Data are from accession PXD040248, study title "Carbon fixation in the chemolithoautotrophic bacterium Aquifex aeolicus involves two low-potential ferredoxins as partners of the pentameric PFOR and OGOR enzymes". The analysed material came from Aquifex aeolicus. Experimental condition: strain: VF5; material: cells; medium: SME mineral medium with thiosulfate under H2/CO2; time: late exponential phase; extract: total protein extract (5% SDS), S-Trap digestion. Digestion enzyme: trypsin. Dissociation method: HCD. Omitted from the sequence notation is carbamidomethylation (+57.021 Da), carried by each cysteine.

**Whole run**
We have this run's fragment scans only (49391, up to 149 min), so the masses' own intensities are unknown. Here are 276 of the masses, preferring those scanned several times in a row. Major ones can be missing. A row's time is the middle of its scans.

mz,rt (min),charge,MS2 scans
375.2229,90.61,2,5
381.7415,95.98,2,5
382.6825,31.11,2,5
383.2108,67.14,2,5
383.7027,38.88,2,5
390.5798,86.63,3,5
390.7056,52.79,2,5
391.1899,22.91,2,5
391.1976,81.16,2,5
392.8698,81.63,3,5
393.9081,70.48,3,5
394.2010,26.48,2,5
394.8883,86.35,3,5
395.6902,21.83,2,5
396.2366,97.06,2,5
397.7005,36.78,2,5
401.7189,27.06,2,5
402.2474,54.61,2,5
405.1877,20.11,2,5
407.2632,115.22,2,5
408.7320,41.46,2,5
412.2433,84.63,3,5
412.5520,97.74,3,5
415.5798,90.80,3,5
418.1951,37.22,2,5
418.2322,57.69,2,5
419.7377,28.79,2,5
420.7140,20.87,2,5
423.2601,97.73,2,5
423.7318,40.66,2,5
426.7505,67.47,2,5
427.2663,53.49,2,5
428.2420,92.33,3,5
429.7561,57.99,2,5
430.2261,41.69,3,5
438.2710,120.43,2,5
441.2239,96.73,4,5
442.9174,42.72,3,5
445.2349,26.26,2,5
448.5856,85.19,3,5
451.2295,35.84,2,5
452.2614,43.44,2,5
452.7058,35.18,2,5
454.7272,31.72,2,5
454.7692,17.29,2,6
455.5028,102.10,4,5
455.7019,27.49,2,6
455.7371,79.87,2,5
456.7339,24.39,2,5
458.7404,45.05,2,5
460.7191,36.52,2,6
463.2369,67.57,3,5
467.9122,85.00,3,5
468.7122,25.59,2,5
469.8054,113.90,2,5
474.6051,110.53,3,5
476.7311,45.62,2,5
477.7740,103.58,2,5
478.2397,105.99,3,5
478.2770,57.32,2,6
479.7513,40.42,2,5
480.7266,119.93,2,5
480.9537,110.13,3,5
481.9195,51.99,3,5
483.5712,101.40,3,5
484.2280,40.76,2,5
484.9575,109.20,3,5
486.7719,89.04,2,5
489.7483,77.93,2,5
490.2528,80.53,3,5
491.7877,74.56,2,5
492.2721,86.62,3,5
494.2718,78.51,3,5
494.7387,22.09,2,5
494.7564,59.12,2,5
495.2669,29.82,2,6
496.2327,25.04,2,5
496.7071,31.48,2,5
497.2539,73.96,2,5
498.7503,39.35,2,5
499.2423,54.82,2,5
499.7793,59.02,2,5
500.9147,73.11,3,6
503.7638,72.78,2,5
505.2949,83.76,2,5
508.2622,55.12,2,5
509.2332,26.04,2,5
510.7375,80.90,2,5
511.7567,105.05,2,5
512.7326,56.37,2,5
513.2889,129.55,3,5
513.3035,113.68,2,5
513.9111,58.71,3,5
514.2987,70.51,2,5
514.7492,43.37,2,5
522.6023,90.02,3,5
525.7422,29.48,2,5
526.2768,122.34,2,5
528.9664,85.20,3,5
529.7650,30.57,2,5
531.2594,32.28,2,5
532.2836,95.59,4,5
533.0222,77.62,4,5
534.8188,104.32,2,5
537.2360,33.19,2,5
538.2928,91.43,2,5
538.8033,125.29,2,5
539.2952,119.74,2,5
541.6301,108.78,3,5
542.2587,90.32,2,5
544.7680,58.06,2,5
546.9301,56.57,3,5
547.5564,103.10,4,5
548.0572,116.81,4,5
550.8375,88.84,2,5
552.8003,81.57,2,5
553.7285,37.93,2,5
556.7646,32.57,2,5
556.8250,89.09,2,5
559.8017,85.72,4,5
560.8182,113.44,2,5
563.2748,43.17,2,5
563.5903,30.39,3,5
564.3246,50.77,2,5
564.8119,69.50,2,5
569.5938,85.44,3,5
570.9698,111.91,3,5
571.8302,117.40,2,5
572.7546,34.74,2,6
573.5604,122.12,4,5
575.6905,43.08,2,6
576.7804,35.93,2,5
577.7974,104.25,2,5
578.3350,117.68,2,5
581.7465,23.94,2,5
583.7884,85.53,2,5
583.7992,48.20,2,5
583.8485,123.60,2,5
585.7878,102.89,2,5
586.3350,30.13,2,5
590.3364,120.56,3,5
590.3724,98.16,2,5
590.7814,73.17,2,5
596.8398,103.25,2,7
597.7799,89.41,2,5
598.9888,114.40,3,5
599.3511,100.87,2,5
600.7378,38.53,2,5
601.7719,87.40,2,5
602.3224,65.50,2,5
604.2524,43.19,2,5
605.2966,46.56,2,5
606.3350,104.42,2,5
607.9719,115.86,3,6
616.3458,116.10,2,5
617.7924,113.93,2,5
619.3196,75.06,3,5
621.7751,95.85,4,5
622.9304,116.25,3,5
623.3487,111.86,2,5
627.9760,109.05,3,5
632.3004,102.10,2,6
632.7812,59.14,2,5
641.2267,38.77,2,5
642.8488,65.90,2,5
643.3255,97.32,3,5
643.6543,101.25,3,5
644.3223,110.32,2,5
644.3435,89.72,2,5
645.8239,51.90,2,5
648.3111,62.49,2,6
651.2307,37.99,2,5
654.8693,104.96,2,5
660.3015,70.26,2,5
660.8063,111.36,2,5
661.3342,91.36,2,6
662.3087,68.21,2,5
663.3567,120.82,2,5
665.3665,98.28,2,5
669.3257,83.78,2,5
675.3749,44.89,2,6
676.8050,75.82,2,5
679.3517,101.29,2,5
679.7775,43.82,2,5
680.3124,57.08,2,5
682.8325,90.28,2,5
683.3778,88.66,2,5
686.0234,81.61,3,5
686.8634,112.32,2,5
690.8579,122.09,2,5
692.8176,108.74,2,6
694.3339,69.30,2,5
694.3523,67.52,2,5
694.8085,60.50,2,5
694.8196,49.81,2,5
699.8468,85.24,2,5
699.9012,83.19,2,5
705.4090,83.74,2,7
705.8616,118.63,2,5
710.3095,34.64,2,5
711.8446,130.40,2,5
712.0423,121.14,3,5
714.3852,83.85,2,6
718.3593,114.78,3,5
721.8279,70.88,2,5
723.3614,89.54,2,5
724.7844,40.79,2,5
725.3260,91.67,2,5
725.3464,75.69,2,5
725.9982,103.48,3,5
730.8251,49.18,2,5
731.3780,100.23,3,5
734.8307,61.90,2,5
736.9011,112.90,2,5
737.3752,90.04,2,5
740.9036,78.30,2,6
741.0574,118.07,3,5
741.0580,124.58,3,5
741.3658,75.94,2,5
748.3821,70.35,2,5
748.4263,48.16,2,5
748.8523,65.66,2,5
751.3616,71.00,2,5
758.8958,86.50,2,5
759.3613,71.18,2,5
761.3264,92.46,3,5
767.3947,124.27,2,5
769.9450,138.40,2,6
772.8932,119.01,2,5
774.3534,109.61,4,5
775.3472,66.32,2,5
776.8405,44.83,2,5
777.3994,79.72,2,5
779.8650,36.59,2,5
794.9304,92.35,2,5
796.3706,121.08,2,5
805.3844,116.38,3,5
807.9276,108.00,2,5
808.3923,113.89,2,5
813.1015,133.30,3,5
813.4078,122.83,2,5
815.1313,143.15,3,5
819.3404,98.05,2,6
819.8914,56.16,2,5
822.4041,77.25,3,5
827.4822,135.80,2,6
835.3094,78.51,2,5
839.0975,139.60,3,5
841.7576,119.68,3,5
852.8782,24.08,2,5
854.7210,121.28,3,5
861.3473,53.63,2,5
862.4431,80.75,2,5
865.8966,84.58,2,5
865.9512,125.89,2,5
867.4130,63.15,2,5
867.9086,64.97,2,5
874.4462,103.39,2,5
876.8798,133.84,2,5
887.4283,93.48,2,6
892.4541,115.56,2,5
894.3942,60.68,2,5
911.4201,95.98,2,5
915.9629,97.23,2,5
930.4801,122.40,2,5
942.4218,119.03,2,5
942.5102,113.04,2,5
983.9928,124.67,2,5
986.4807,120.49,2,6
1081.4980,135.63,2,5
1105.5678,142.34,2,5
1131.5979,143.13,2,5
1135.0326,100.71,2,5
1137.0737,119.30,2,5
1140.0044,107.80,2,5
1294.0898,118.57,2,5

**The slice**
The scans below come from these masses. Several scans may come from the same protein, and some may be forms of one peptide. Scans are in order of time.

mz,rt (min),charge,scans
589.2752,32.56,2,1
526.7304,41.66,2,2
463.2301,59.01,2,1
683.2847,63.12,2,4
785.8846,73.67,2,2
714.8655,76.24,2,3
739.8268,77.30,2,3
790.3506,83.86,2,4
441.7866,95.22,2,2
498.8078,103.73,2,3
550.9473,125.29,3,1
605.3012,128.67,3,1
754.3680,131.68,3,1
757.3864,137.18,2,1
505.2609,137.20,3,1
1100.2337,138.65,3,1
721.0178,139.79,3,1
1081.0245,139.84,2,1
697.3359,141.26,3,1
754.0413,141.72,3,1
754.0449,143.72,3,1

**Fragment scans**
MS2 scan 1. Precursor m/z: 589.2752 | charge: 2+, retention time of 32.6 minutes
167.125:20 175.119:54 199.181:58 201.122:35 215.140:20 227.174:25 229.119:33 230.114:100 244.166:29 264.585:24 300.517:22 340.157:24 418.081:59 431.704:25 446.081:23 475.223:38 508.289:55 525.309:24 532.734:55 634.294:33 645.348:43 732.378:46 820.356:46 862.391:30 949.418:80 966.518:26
Marked peaks: no assignments
Shortlist: not identified

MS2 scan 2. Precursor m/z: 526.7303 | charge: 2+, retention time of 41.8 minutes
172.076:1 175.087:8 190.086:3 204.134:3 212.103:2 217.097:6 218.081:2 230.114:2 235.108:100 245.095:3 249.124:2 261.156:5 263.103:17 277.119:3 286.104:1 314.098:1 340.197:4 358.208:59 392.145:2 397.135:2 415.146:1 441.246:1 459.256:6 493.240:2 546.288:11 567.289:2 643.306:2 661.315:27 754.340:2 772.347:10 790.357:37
Marked peaks: y2 +GK at 204.134, y3 +G at 261.156, y4 +P at 358.208, y5 +T at 459.256, y6 +S at 546.288, y7 +D at 661.315, y8 +E at 790.357, b2 +DF at 263.103, b3 +E at 392.145, y4-H2O at 340.197, y5-H2O at 441.246, y7-H2O at 643.306, y8-H2O at 772.347, b2-H2O at 245.095, a2 at 235.108, int(PGG) at 212.103, int(FE-CO) at 249.124, int(FE) at 277.119
Shortlist:
1) DFEDSTPGGK (prob. 99%)

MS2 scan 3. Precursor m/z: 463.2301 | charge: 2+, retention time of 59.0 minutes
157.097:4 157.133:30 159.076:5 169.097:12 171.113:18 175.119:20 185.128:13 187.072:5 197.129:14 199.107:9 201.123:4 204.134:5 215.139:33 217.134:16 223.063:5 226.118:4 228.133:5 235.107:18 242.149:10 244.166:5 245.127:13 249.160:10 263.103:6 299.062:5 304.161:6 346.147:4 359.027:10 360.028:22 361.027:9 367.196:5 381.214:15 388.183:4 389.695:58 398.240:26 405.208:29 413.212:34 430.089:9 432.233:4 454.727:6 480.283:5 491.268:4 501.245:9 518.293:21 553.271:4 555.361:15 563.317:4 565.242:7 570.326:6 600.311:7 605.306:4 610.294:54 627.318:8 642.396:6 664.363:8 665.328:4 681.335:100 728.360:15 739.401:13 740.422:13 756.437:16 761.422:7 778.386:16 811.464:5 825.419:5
Marked peaks: y1 +R at 175.119, y5 at 553.271, y6 +G at 610.294, y7 +A at 681.335, y8 +P at 778.386, y8++ at 389.695, b2 +FP at 245.127, a2 at 217.134, int(PAG) at 226.118
Shortlist:
1) FPAGGSFSR (prob. 99%)

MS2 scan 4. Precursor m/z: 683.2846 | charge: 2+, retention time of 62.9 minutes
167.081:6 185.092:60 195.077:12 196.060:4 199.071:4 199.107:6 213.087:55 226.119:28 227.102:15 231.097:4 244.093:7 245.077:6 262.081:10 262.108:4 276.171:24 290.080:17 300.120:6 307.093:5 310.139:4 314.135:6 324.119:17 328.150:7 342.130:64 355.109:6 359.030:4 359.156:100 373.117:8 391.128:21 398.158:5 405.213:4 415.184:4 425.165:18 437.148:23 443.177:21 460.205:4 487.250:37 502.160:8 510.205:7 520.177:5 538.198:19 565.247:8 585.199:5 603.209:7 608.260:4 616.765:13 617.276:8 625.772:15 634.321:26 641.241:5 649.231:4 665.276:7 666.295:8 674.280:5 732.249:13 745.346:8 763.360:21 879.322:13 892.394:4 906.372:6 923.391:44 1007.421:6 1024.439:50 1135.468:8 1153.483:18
Marked peaks: y3 +PQD at 359.156, y4 +K at 487.250, y5 +F at 634.321, y6 +E at 763.360, y7 +C at 923.391, y8 +T at 1024.439, y9 +E at 1153.483, y10++ +P at 625.772, b2 +DP at 213.087, b3 +E at 342.130, b4 +T at 443.177, b5 +C at 603.209, b6 +E at 732.249, b7 +F at 879.322, b8 +K at 1007.421, b10++ +PQ at 616.765, y2-H2O at 244.093, y2-NH3 at 245.077, y6-H2O at 745.346, y7-NH3 at 906.372, y9-H2O at 1135.468, b2-H2O at 195.077, b3-H2O at 324.119, b4-H2O at 425.165, b5-H2O at 585.199, a2 at 185.092, a3 at 314.135, a4 at 415.184, parent-H2O++ at 674.280, int(PE-CO) at 199.107, int(PQ) at 226.119, int(PE) at 227.102, int(ET) at 231.097, int(FK) at 276.171, int(CE) at 290.080, int(PET-H2O) at 310.139, int(PET) at 328.150, int(ETC-H2O) at 373.117, int(ETC) at 391.128, int(EFK) at 405.213, int(CEF) at 437.148, int(TCEF) at 538.198, int(CEFK) at 565.247
Shortlist:
1) DPETCEFKPQD (prob. 99%)

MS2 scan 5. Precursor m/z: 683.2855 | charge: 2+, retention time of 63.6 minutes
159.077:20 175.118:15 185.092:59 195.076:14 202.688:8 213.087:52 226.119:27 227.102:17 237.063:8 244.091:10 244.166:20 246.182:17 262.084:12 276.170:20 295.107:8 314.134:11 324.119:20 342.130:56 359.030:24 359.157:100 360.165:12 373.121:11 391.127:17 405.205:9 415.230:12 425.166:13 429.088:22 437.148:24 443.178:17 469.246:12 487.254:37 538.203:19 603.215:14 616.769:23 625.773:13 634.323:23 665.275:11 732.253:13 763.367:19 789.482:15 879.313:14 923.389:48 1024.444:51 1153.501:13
The same precursor as scan 4. Recurring here: that scan's y3, y4, y5, y6, y7, y8, y9 and y10++.
Marked peaks: y3 +PQD at 359.157, y4 +K at 487.254, y5 +F at 634.323, y6 +E at 763.367, y7 +C at 923.389, y8 +T at 1024.444, y9 +E at 1153.501, y10++ +P at 625.773, b2 +DP at 213.087, b3 +E at 342.130, b4 +T at 443.178, b5 +C at 603.215, b6 +E at 732.253, b7 +F at 879.313, b10++ +KPQ at 616.769, y2-H2O at 244.091, y4-H2O at 469.246, b2-H2O at 195.076, b3-H2O at 324.119, b4-H2O at 425.166, a2 at 185.092, a3 at 314.134, int(PQ) at 226.119, int(PE) at 227.102, int(FK) at 276.170, int(ETC-H2O) at 373.121, int(ETC) at 391.127, int(CEF) at 437.148
Shortlist:
1) DPETCEFKPQD (prob. 99%)

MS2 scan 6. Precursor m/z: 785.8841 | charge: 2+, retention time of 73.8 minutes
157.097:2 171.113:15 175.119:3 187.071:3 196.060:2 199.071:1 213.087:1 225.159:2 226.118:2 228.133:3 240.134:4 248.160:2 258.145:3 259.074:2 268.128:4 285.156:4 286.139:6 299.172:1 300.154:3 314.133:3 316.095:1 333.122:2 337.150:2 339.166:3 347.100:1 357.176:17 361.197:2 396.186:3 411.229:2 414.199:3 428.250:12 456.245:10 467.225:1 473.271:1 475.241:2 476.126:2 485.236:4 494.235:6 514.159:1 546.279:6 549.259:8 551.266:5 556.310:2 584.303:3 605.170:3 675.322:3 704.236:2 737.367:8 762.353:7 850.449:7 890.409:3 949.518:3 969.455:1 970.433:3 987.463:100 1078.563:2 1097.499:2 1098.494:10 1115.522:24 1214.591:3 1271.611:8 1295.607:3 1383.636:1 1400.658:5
Marked peaks: no assignments
Shortlist: not identified
Seems to contain ions of: EM(+15.99)GCEVISVSTDTK, 2+, precursor 786.35. Ions: y2 at 248.160, y5 at 551.266, y7 at 737.367, y8 at 850.449, y9 at 949.518, y10 at 1078.563, y12 at 1295.607

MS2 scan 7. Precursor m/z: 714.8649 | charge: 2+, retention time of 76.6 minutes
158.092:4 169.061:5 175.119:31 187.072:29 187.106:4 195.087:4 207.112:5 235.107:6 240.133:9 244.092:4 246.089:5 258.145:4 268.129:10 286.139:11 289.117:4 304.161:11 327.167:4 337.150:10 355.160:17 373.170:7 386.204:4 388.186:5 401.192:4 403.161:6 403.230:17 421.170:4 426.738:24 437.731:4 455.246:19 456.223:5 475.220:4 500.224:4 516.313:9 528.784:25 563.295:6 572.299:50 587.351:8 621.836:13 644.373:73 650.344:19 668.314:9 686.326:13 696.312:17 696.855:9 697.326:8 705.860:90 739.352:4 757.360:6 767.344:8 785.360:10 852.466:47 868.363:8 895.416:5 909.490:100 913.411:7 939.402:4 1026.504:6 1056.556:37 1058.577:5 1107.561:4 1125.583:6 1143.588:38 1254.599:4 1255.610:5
Marked peaks: y1 +R at 175.119, y2 +E at 304.161, y3 +V at 403.230, y4 +I at 516.313, y5 +A at 587.351, y6 +G at 644.373, y8 +HA at 852.466, y8++ at 426.738, y9 +G at 909.490, y9++ at 455.246, y10 +F at 1056.556, y10++ at 528.784, y11 +S at 1143.588, y11++ at 572.299, y12++ +V at 621.836, y13++ +G at 650.344, b2 +EG at 187.072, b3 +V at 286.139, b4 +S at 373.170, b8 at 785.360, b10 +GA at 913.411, b11 +I at 1026.504, b12++ +V at 563.295, b13 +E at 1254.599, y1-NH3 at 158.092, y3-NH3 at 386.204, b2-H2O at 169.061, b3-H2O at 268.129, b4-H2O at 355.160, b7-H2O at 696.312, b8-H2O at 767.344, b10-H2O at 895.416, b12-H2O at 1107.561, a3 at 258.145, a8 at 757.360, parent-H2O++ at 705.860, int(VS) at 187.106, int(GH) at 195.087, int(SF-CO) at 207.112, int(SF) at 235.107, b13 iso1 at 1255.610
Shortlist:
1) EGVSFGHAGAIVER (prob. 99%)

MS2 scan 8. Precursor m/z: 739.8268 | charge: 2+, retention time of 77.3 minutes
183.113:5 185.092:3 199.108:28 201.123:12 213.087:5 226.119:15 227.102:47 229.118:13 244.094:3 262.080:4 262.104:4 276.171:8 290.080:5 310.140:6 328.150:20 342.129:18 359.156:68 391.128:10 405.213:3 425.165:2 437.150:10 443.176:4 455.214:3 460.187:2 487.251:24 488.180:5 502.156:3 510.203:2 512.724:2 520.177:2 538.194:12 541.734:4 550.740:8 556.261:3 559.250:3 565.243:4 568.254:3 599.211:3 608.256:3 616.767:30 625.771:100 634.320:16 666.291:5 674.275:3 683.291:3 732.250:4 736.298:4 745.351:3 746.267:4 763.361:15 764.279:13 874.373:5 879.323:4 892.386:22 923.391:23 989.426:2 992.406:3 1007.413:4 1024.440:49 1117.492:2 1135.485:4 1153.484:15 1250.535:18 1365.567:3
Against scan 5, the neutral mass is about 113.08 Da heavier. Shared peaks include scan 5's y3, y4, y5, y6, y7, y8, y9 and y10++. Moved by the same mass: scan 5's b3 to 455.214 (b4 here), b4 to 556.261 (b5 here), b7 to 992.406 (b8 here).
Marked peaks: y2 +QD at 262.104, y3 +P at 359.156, y4 +K at 487.251, y5 +F at 634.320, y6 +E at 763.361, y7 +C at 923.391, y8 +T at 1024.440, y8++ at 512.724, y9 +E at 1153.484, y10 +P at 1250.535, y10++ at 625.771, y11 +D at 1365.567, y11++ at 683.291, b2 +ID at 229.118, b4 +PE at 455.214, b5 +T at 556.261, b8 +CEF at 992.406, y2-H2O at 244.094, y3-NH3 at 342.129, y6-H2O at 745.351, y8-NH3 at 1007.413, y10-H2O++ at 616.767, y11-H2O++ at 674.275, a2 at 201.123, int(DP-CO) at 185.092, int(PE-CO) at 199.108, int(DP) at 213.087, int(PQ) at 226.119, int(PE) at 227.102, int(FK) at 276.171, int(CE) at 290.080, int(PET-H2O) at 310.140, int(PET) at 328.150, int(ETC) at 391.128, int(EFK) at 405.213, int(CEF) at 437.150, int(DPET) at 443.176, int(PETC) at 488.180, int(TCEF) at 538.194, int(CEFK) at 565.243
Shortlist:
1) IDPETCEFKPQD (prob. 99%)

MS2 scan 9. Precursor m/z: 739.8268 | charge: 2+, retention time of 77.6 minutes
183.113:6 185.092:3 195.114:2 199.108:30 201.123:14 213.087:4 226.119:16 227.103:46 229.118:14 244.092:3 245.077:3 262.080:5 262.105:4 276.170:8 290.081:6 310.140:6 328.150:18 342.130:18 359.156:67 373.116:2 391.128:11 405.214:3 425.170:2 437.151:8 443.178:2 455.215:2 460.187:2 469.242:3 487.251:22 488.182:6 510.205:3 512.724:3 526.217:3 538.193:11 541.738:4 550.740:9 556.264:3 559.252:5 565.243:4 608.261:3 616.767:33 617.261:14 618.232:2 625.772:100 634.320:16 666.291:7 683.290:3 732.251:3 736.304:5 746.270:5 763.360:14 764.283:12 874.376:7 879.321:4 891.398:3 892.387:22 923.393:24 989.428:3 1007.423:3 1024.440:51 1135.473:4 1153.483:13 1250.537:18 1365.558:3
Same precursor as scan 8 and at about the same time. The peaks in common include scan 8's y7, y8, y8++, y9, y10, y10++, y11 and y11++.
Marked peaks: y2 +QD at 262.105, y3 +P at 359.156, y4 +K at 487.251, y5 +F at 634.320, y6 +E at 763.360, y7 +C at 923.393, y8 +T at 1024.440, y8++ at 512.724, y9 +E at 1153.483, y10 +P at 1250.537, y10++ at 625.772, y11 +D at 1365.558, y11++ at 683.290, b2 +ID at 229.118, b4 +PE at 455.215, b5 +T at 556.264, y2-H2O at 244.092, y2-NH3 at 245.077, y3-NH3 at 342.130, y4-H2O at 469.242, y8-NH3 at 1007.423, y9-H2O at 1135.473, y10-H2O++ at 616.767, y10-NH3++ at 617.261, a2 at 201.123, int(DP-CO) at 185.092, int(PE-CO) at 199.108, int(DP) at 213.087, int(PQ) at 226.119, int(PE) at 227.103, int(FK) at 276.170, int(CE) at 290.081, int(PET-H2O) at 310.140, int(PET) at 328.150, int(ETC-H2O) at 373.116, int(ETC) at 391.128, int(EFK) at 405.214, int(CEF) at 437.151, int(DPET) at 443.178, int(PETC) at 488.182, int(TCEF) at 538.193, int(CEFK) at 565.243
Shortlist:
1) IDPETCEFKPQD (prob. 99%)

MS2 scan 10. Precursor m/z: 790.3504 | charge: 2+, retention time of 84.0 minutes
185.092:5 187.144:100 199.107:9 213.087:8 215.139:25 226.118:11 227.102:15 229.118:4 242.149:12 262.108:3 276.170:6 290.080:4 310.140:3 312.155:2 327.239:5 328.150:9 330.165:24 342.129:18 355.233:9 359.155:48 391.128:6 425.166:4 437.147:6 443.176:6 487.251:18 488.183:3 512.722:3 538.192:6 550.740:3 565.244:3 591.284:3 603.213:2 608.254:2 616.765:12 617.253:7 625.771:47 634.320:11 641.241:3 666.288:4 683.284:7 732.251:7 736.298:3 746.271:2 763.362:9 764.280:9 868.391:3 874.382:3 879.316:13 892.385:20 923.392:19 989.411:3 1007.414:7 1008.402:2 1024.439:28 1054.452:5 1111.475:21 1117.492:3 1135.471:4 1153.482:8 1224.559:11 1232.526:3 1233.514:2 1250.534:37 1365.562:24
Compared with scan 8, this peptide measures about 101.05 Da heavier. Recurring here: scan 8's y7, y8, y8++, y9, y10, y10++, y11 and y11++. Shifted by that mass: scan 8's b2 to 330.165 (b3 here).
Marked peaks: y3 +PQD at 359.155, y4 +K at 487.251, y5 +F at 634.320, y6 +E at 763.362, y7 +C at 923.392, y8 +T at 1024.439, y8++ at 512.722, y9 +E at 1153.482, y10 +P at 1250.534, y10++ at 625.771, y11 +D at 1365.562, y11++ at 683.284, b2 +TI at 215.139, b3 +D at 330.165, y3-NH3 at 342.129, y8-NH3 at 1007.414, y9-H2O at 1135.471, y10-H2O at 1232.526, y10-NH3 at 1233.514, y10-H2O++ at 616.765, y10-NH3++ at 617.253, b3-H2O at 312.155, a2 at 187.144, int(DP-CO) at 185.092, int(PE-CO) at 199.107, int(DP) at 213.087, int(PQ) at 226.118, int(PE) at 227.102, int(ID) at 229.118, int(FK) at 276.170, int(CE) at 290.080, int(PET-H2O) at 310.140, int(PET) at 328.150, int(ETC) at 391.128, int(CEF) at 437.147, int(DPET) at 443.176, int(PETC) at 488.183, int(TCEF) at 538.192, int(CEFK) at 565.244
Shortlist:
1) TIDPETCEFKPQD (prob. 99%)

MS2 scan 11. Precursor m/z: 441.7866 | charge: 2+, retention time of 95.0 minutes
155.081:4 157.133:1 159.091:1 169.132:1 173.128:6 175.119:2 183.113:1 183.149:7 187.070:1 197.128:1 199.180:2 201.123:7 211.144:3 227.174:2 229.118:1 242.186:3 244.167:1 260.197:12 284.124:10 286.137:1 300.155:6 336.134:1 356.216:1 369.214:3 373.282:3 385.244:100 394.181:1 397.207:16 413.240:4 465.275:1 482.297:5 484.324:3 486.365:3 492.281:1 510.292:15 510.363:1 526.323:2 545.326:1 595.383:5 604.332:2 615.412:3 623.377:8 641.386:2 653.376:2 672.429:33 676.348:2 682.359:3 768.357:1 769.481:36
Marked peaks: y2 +LK at 260.197, y3 +I at 373.282, y4 +L at 486.365, y5 +E at 615.412, y6 +G at 672.429, y7 +P at 769.481, y7++ at 385.244, b2 +LP at 211.144, b4 +GE at 397.207, b5 +L at 510.292, b6 +I at 623.377, y2-H2O at 242.186, b5-H2O at 492.281, a2 at 183.149, a4 at 369.214, a5 at 482.297, a6 at 595.383, int(PG) at 155.081, int(GE) at 187.070, int(LI-CO) at 199.180, int(LI) at 227.174, int(PGE) at 284.124, int(GEL) at 300.155, int(ELI) at 356.216, int(GELI) at 413.240
Shortlist:
1) LPGELILK (prob. 99%)

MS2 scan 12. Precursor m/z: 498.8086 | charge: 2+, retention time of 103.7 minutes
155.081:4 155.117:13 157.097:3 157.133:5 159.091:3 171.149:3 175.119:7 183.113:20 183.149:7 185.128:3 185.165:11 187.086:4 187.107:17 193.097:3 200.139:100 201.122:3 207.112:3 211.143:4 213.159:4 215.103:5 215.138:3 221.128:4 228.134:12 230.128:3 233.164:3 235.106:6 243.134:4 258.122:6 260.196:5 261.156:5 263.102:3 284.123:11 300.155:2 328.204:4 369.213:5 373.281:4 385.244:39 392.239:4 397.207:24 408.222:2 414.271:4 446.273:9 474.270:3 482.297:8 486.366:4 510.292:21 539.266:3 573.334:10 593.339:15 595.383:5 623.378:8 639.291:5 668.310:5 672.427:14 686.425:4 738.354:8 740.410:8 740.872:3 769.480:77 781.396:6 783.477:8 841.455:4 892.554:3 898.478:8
Against scan 11, the neutral mass is about 114.04 Da heavier. Shared peaks include scan 11's y2, y3, y4, y6, y7 and y7++.
Marked peaks: y2 +LK at 260.196, y3 +I at 373.281, y4 +L at 486.366, y6 +GE at 672.427, y7 +P at 769.480, y7++ at 385.244, b2 +NL at 228.134, y6-NH3++ at 328.204, a2 at 200.139, int(PG) at 155.081, int(LP-CO) at 183.149, int(LP) at 211.143, int(EL-CO) at 215.138, int(EL) at 243.134, int(PGE) at 284.123, int(GEL) at 300.155, int(LPGE) at 397.207, int(PGELI) at 510.292, int(PGELIL) at 623.378
Shortlist:
1) NLPGELILK (prob. 99%)

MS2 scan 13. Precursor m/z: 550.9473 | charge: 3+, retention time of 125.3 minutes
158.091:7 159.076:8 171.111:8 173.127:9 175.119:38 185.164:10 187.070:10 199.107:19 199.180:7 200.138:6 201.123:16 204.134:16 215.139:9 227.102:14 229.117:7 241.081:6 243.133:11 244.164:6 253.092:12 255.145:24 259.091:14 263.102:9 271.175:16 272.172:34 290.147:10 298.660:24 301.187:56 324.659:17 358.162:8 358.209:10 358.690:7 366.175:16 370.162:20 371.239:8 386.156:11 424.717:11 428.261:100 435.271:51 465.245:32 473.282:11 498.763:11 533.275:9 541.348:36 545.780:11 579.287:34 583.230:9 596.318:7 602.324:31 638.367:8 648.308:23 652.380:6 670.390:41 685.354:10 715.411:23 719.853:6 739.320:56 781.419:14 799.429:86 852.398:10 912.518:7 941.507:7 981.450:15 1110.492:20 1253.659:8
Marked peaks: y1 +R at 175.119, y2 +P at 272.172, y3 +V at 371.239, y4 +G at 428.261, y5 +L at 541.348, y5++ at 271.175, y6 +E at 670.390, y7 +E at 799.429, y8 +I at 912.518, b2 +HD at 253.092, b3 +L at 366.175, b4 +V at 465.245, b5 +N at 579.287, b5++ at 290.147, b6 +C at 739.320, b6++ at 370.162, b7 +I at 852.398, b8 +E at 981.450, b9 +E at 1110.492, y1-NH3 at 158.091, y2-NH3 at 255.145, y6-H2O at 652.380, y7-H2O at 781.419, int(LG) at 171.111, int(DL-CO) at 201.123, int(IE-CO) at 215.139, int(DL) at 229.117, int(EE-H2O) at 241.081, int(IE) at 243.133, int(EE) at 259.091
Shortlist:
1) HDLVNCIEELGVPR (prob. 99%)

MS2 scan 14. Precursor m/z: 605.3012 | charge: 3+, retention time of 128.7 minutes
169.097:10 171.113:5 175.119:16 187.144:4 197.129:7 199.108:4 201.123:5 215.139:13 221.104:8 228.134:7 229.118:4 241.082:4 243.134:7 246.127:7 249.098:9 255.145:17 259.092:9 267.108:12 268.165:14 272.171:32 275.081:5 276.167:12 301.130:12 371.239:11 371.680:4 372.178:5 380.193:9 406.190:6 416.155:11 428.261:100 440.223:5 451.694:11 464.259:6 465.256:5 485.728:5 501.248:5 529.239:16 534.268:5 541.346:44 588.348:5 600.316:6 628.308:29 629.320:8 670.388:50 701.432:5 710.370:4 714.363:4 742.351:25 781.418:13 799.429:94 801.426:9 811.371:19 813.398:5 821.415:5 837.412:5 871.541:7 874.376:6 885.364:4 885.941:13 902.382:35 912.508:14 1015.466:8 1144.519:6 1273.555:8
Relative to scan 13, this peptide measures about 163.06 Da heavier. Recurring here: that scan's y1, y2, y3, y4, y5, y6, y7 and y8. Moved by the same mass, divided by the ion's charge: scan 13's b2 to 416.155 (b3 here), b3 to 529.239 (b4 here), b4 to 628.308 (b5 here), b5 to 742.351 (b6 here), b5++ to 371.680 (b6++ here).
Marked peaks: y1 +R at 175.119, y2 +P at 272.171, y3 +V at 371.239, y4 +G at 428.261, y5 +L at 541.346, y6 +E at 670.388, y7 +E at 799.429, y8 +I at 912.508, b2 +YH at 301.130, b3 +D at 416.155, b4 +L at 529.239, b5 +V at 628.308, b6 +N at 742.351, b6++ at 371.680, b7 +C at 902.382, b7++ at 451.694, b8 +I at 1015.466, b9 +E at 1144.519, b10 +E at 1273.555, y2-NH3 at 255.145, y7-H2O at 781.418, a4 at 501.248, a5 at 600.316, int(LG) at 171.113, int(VP) at 197.129, int(DL-CO) at 201.123, int(IE-CO) at 215.139, int(DL) at 229.118, int(EE-H2O) at 241.082, int(IE) at 243.134, int(EE) at 259.092, int(NC) at 275.081, int(IEE) at 372.178
Shortlist:
1) YHDLVNCIEELGVPR (prob. 99%)

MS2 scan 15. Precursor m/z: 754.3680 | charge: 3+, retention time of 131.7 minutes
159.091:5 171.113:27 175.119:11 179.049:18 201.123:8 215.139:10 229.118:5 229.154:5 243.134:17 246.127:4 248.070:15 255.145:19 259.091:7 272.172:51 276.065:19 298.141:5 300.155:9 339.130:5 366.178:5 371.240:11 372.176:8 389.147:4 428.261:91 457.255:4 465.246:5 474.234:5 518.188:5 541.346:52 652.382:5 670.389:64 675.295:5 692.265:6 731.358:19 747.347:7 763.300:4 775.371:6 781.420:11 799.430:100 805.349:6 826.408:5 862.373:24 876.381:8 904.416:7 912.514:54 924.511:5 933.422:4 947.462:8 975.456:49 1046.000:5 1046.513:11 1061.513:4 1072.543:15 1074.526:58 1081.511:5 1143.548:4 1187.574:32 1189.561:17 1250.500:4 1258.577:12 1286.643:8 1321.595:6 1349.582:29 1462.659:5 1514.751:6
Against scan 14, this peptide measures about 447.20 Da heavier. The peaks in common include that scan's y1, y2, y3, y4, y5, y6, y7 and y8. Shifted by that mass, divided by the ion's charge: that scan's b6 to 1189.561 (b10 here), b7 to 1349.582 (b11 here), b7++ to 675.295 (b11++ here), b8 to 1462.659 (b12 here).
Marked peaks: y1 +R at 175.119, y2 +P at 272.172, y3 +V at 371.240, y4 +G at 428.261, y5 +L at 541.346, y6 +E at 670.389, y7 +E at 799.430, y8 +I at 912.514, y9 +C at 1072.543, y10 +N(+0.98) at 1187.574, y11 +V at 1286.643, y13 +DL at 1514.751, y14++ +H at 826.408, y17++ +EFY at 1046.000, y18++ +A at 1081.511, b2 +VA at 171.113, b3 +E at 300.155, b6 +FYH at 747.347, b7 +D at 862.373, b8 +L at 975.456, b9 +V at 1074.526, b10 +N(+0.98) at 1189.561, b11 +C at 1349.582, b11++ at 675.295, b12 +I at 1462.659, y2-NH3 at 255.145, y6-H2O at 652.382, y7-H2O at 781.420, a8 at 947.462, a11 at 1321.595, int(DL-CO) at 201.123, int(IE-CO) at 215.139, int(DL) at 229.118, int(IE) at 243.134, int(N(+0.98)C-CO) at 248.070, int(EE) at 259.091, int(N(+0.98)C) at 276.065, int(HDL) at 366.178, int(IEE) at 372.176, int(N(+0.98)CI) at 389.147, int(HDLV) at 465.246, int(N(+0.98)CIE) at 518.188
Shortlist:
1) VAEFYHDLVN(+0.98)CIEELGVPR (prob. 99%)

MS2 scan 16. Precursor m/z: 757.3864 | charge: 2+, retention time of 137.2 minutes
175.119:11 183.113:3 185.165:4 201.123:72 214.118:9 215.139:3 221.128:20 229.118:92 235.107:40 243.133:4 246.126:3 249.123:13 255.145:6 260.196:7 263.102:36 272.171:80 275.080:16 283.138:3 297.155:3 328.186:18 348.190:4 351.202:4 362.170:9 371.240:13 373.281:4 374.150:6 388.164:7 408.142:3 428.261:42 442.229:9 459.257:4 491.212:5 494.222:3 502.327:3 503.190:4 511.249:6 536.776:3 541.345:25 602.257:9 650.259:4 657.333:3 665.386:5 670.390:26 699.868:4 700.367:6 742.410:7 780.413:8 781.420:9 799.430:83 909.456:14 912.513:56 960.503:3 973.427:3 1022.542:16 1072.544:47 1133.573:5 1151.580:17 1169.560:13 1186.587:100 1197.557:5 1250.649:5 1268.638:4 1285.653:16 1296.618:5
Relative to scan 13, the neutral mass is about 137.06 Da lighter. Shared peaks include that scan's y1, y2, y3, y4, y5, y6, y7 and y8. Shifted by that mass: scan 13's b3 to 229.118 (b2 here), b4 to 328.186 (b3 here), b5 to 442.229 (b4 here), b6 to 602.257 (b5 here), b9 to 973.427 (b8 here).
Marked peaks: y1 +R at 175.119, y2 +P at 272.171, y3 +V at 371.240, y4 +G at 428.261, y5 +L at 541.345, y6 +E at 670.390, y7 +E at 799.430, y8 +I at 912.513, y9 +C at 1072.544, y9++ at 536.776, y10 +N at 1186.587, y11 +V at 1285.653, y12++ +L at 699.868, b2 +DL at 229.118, b3 +V at 328.186, b4 +N at 442.229, b5 +C at 602.257, b8 +IEE at 973.427, y2-NH3 at 255.145, y7-H2O at 781.420, y10-NH3 at 1169.560, y11-NH3 at 1268.638, a2 at 201.123, int(VN) at 214.118, int(IE-CO) at 215.139, int(IE) at 243.133, int(NC) at 275.080, int(VNC) at 374.150, int(NCI) at 388.164, y12++ iso1 at 700.367
Shortlist:
1) DLVNCIEELGVPR (prob. 99%)

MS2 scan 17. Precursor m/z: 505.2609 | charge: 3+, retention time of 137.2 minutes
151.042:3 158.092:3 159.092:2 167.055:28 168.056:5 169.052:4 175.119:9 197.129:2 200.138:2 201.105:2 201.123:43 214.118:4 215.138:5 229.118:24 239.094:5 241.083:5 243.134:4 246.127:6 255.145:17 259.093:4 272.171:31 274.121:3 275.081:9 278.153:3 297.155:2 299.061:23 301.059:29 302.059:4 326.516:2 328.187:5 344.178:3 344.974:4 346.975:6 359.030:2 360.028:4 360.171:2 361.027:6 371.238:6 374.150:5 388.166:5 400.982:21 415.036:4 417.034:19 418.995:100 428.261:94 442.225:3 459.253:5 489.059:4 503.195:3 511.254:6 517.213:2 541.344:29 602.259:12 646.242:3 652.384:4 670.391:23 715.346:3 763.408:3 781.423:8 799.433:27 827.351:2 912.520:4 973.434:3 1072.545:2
Same neutral mass as scan 16, at another charge and at about the same time. The peaks in common include scan 16's y2, y3, y4, y5, y6, y7, y8 and y9.
Marked peaks: y1 +R at 175.119, y2 +P at 272.171, y3 +V at 371.238, y4 +G at 428.261, y5 +L at 541.344, y6 +E at 670.391, y7 +E at 799.433, y8 +I at 912.520, y9 +C at 1072.545, b2 +DL at 229.118, b3 +V at 328.187, b4 +N at 442.225, b5 +C at 602.259, b6 +I at 715.346, b8 +EE at 973.434, y1-NH3 at 158.092, y2-NH3 at 255.145, y6-H2O at 652.384, y7-H2O at 781.423, b7-NH3 at 827.351, a2 at 201.123, int(VP) at 197.129, int(VN) at 214.118, int(IE-CO) at 215.138, int(EE-H2O) at 241.083, int(IE) at 243.134, int(CI-CO) at 246.127, int(EE) at 259.093, int(CI) at 274.121, int(NC) at 275.081, int(VNC) at 374.150, int(NCI) at 388.166
Shortlist:
1) DLVNCIEELGVPR (prob. 99%)

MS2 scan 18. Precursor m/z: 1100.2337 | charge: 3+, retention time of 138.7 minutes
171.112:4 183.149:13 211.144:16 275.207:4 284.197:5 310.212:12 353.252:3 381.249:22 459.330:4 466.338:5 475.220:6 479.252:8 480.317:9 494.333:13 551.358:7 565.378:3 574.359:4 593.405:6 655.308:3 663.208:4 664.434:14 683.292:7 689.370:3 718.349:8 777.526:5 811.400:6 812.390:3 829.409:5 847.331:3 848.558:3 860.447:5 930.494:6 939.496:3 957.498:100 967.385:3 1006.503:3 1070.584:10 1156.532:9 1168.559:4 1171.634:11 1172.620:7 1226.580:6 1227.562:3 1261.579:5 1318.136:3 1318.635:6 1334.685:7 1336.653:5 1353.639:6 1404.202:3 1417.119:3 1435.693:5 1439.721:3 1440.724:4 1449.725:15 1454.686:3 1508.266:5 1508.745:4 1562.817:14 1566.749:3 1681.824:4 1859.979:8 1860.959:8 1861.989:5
Marked peaks: no assignments
Shortlist: no peptide assigned

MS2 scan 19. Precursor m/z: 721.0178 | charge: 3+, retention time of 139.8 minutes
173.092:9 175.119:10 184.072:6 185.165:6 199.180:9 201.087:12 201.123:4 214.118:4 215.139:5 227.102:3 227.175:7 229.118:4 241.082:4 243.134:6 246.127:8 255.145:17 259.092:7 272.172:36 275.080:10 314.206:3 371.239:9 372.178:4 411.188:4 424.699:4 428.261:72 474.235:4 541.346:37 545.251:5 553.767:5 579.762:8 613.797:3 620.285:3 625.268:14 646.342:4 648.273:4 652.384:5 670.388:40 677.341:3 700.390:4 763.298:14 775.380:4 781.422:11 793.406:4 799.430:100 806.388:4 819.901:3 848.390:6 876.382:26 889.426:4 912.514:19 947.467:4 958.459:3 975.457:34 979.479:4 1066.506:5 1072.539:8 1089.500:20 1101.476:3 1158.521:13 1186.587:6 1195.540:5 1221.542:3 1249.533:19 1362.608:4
Relative to scan 14, the neutral mass is about 347.15 Da heavier. Shared peaks include scan 14's y1, y2, y3, y4, y5, y6, y7 and y8. Shifted by that mass: that scan's b2 to 648.273 (b5 here), b3 to 763.298 (b6 here), b4 to 876.382 (b7 here), b5 to 975.457 (b8 here), b6 to 1089.500 (b9 here).
Marked peaks: y1 +R at 175.119, y2 +P at 272.172, y3 +V at 371.239, y4 +G at 428.261, y5 +L at 541.346, y6 +E at 670.388, y7 +E at 799.430, y8 +I at 912.514, y9 +C at 1072.539, y10 +N at 1186.587, b2 +AE at 201.087, b5 +FYH at 648.273, b6 +D at 763.298, b7 +L at 876.382, b8 +V at 975.457, b9 +N at 1089.500, b9++ at 545.251, b10 +C at 1249.533, b10++ at 625.268, b11 +I at 1362.608, y2-NH3 at 255.145, y7-H2O at 781.422, a2 at 173.092, a5 at 620.285, a7 at 848.390, a8 at 947.467, a10 at 1221.542, int(DL-CO) at 201.123, int(VN) at 214.118, int(IE-CO) at 215.139, int(DL) at 229.118, int(EE-H2O) at 241.082, int(IE) at 243.134, int(EE) at 259.092, int(NC) at 275.080, int(IEE) at 372.178
Shortlist:
1) AEFYHDLVNCIEELGVPR (prob. 99%)

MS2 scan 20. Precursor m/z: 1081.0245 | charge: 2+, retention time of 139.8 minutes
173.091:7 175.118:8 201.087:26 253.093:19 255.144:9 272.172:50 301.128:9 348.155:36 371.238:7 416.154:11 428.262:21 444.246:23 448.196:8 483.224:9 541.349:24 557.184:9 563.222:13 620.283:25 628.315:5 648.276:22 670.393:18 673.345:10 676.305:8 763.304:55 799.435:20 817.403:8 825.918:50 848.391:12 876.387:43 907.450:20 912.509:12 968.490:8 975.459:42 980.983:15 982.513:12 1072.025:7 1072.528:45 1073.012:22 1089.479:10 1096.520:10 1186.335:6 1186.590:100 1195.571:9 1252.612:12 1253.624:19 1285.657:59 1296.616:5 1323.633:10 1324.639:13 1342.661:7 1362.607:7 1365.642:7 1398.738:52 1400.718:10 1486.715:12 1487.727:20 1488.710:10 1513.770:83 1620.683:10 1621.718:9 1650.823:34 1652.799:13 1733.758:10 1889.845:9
The same neutral mass as scan 19, in a different charge state and at about the same time. Recurring here: that scan's y3, y4, y5, y6, y7, y8, y9 and y10.
Marked peaks: y1 +R at 175.118, y2 +P at 272.172, y3 +V at 371.238, y4 +G at 428.262, y5 +L at 541.349, y6 +E at 670.393, y7 +E at 799.435, y8 +I at 912.509, y9 +C at 1072.528, y10 +N at 1186.590, y11 +V at 1285.657, y12 +L at 1398.738, y13 +D at 1513.770, y14 +H at 1650.823, y14++ at 825.918, y15++ +Y at 907.450, y16++ +F at 980.983, b2 +AE at 201.087, b3 +F at 348.155, b5 +YH at 648.276, b6 +D at 763.304, b7 +L at 876.387, b8 +V at 975.459, b11 +NCI at 1362.607, b13 +EE at 1620.683, b14 +L at 1733.758, b16 +GV at 1889.845, y2-NH3 at 255.144, y14-NH3++ at 817.403, a2 at 173.091, a5 at 620.283, a7 at 848.391, parent-H2O++ at 1072.025, int(HD) at 253.093, int(YH) at 301.128, int(YHD) at 416.154, int(FYH) at 448.196, int(FYHD) at 563.222
Shortlist:
1) AEFYHDLVNCIEELGVPR (prob. 99%)

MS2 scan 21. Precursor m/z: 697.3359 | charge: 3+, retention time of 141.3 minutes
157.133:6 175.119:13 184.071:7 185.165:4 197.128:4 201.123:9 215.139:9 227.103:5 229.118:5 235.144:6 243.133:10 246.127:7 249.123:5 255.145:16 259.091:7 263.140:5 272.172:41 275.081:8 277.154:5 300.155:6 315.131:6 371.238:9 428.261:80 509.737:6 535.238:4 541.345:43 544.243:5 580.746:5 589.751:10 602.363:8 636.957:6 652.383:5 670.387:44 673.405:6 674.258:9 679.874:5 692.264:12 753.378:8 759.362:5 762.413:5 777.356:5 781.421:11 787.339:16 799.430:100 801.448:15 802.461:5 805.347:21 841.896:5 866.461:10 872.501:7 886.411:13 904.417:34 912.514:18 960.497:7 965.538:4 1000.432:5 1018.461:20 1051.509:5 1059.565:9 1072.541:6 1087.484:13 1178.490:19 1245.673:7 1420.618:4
Against scan 19, the neutral mass is about 71.05 Da lighter. The peaks in common include scan 19's y2, y3, y4, y5, y6, y7, y8 and y9. Moved by the same mass, divided by the ion's charge: scan 19's b6 to 692.264 (b5 here), b7 to 805.347 (b6 here), b8 to 904.417 (b7 here), b9 to 1018.461 (b8 here), b9++ to 509.737 (b8++ here).
Marked peaks: y1 +R at 175.119, y2 +P at 272.172, y3 +V at 371.238, y4 +G at 428.261, y5 +L at 541.345, y6 +E at 670.387, y7 +E at 799.430, y8 +I at 912.514, y9 +C at 1072.541, b5 at 692.264, b6 +L at 805.347, b7 +V at 904.417, b8 +N at 1018.461, b8++ at 509.737, b9 +C at 1178.490, b9++ at 589.751, b11 +IE at 1420.618, y2-NH3 at 255.145, y6-H2O at 652.383, y7-H2O at 781.421, b5-H2O at 674.258, b6-H2O at 787.339, b7-H2O at 886.411, b9-H2O++ at 580.746, a2 at 249.123, a6 at 777.356, int(VP) at 197.128, int(DL-CO) at 201.123, int(IE-CO) at 215.139, int(DL) at 229.118, int(IE) at 243.133, int(EE) at 259.091, int(NC) at 275.081, int(ELG) at 300.155
Shortlist:
1) EFYHDLVNCIEELGVPR (prob. 99%)

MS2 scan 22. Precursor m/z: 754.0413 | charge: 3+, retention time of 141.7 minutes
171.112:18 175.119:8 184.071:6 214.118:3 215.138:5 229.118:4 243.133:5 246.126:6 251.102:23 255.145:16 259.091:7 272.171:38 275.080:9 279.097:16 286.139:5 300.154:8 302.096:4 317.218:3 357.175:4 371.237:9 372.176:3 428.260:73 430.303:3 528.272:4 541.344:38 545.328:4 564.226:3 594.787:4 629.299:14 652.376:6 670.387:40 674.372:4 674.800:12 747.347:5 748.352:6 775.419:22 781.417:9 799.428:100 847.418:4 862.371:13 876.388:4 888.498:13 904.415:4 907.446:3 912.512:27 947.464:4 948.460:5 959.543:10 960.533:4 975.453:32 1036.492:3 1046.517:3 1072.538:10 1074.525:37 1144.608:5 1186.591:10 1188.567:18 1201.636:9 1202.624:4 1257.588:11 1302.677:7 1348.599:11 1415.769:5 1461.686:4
Relative to scan 15, the neutral mass is about 0.98 Da lighter. The peaks in common include that scan's y2, y3, y4, y5, y6, y7, y8 and y9. Shifted by that mass, divided by the ion's charge: scan 15's b10 to 1188.567, b11 to 1348.599, b11++ to 674.800, b12 to 1461.686, y10 to 1186.591.
Marked peaks: y1 +R at 175.119, y2 +P at 272.171, y3 +V at 371.237, y4 +G at 428.260, y5 +L at 541.344, y6 +E at 670.387, y7 +E at 799.428, y8 +I at 912.512, y9 +C at 1072.538, y10 +N at 1186.591, y15++ at 907.446, b2 +VA at 171.112, b3 +E at 300.154, b6 +FYH at 747.347, b7 +D at 862.371, b8 +L at 975.453, b9 +V at 1074.525, b10 +N at 1188.567, b10++ at 594.787, b11 +C at 1348.599, b11++ at 674.800, b12 +I at 1461.686, y2-NH3 at 255.145, y6-H2O at 652.376, y7-H2O at 781.417, y17-H2O++ at 1036.492, a8 at 947.464, int(VN) at 214.118, int(IE-CO) at 215.138, int(DL) at 229.118, int(IE) at 243.133, int(EE) at 259.091, int(NC) at 275.080, int(IEE) at 372.176
Shortlist:
1) VAEFYHDLVNCIEELGVPR (prob. 99%)
Probable co-eluting peptide: DYLGDIAVLTGGQAITEDLGIK, 3+, precursor 754.73. Ions: b2 at 279.097, y3 at 317.218, y4 at 430.303, y5 at 545.328, b5 at 564.226, y6 at 674.372, b7 at 748.352, y7 at 775.419, b8 at 847.418, y8 at 888.498, y9 at 959.543, y12 at 1201.636, y14 at 1415.769

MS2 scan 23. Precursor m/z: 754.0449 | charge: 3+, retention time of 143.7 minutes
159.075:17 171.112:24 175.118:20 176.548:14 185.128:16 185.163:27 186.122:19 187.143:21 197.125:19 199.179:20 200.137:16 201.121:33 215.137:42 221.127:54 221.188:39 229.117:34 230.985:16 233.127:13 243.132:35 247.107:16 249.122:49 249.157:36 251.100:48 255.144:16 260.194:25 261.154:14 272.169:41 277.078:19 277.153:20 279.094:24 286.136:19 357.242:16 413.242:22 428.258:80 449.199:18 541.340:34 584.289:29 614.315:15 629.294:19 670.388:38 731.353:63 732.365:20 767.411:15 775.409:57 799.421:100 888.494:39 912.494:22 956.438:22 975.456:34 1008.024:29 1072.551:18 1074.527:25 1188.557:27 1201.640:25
Same precursor as scan 22, but 2 min later. Recurring here: that scan's y1, y2, y4, y5, y6, y7, y8 and y9.
Marked peaks: y1 +R at 175.118, y2 +P at 272.169, y3++ +V at 186.122, y4 +G at 428.258, y5 +L at 541.340, y6 +E at 670.388, y7 +E at 799.421, y8 +I at 912.494, y9 +C at 1072.551, b2 +VA at 171.112, b8 at 975.456, b9 +V at 1074.527, b10 +N at 1188.557, b12++ +CI at 731.353, y2-NH3 at 255.144
Shortlist:
1) VAEFYHDLVNCIEELGVPR (prob. 90%)

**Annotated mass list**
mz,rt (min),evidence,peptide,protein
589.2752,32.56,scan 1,no label,-
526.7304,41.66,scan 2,DFEDSTPGGK,sucD1
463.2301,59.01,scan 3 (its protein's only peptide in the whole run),FPAGGSFSR,hvsT (rests on one peptide)
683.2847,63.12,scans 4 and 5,DPETCEFKPQD,sucD1
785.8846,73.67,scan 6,no label,-
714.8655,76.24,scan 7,EGVSFGHAGAIVER,sucD1
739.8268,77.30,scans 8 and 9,IDPETCEFKPQD,sucD1
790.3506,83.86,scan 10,TIDPETCEFKPQD,sucD1
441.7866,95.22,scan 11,LPGELILK,acrR2
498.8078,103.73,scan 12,NLPGELILK,acrR2
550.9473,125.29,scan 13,HDLVNCIEELGVPR,sucD1
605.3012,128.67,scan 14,YHDLVNCIEELGVPR,sucD1
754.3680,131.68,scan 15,VAEFYHDLVN(+0.98)CIEELGVPR,sucD1
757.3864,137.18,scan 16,DLVNCIEELGVPR,sucD1
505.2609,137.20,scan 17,DLVNCIEELGVPR,sucD1
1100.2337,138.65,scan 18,no label,-
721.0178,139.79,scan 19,AEFYHDLVNCIEELGVPR,sucD1
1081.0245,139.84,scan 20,AEFYHDLVNCIEELGVPR,sucD1
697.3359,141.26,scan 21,EFYHDLVNCIEELGVPR,sucD1
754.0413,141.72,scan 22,VAEFYHDLVNCIEELGVPR,sucD1
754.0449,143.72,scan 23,VAEFYHDLVNCIEELGVPR,sucD1

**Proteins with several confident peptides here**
- Scans 2, 4, 5, 7, 8, 9, 10, 13, 14, 15, 16, 17, 19, 20, 21, 22 and 23: 11 peptides of Succinyl-CoA ligase alpha subunit (sucD1, O67729). These scans cover residues 284-297, 321-349 and 356-368 of its 368 residues.
- Scans 11 and 12: 2 peptides of Transcriptional regulator (TetR/AcrR family) (acrR2, O67927). These scans cover residues 125-133 of its 192 residues.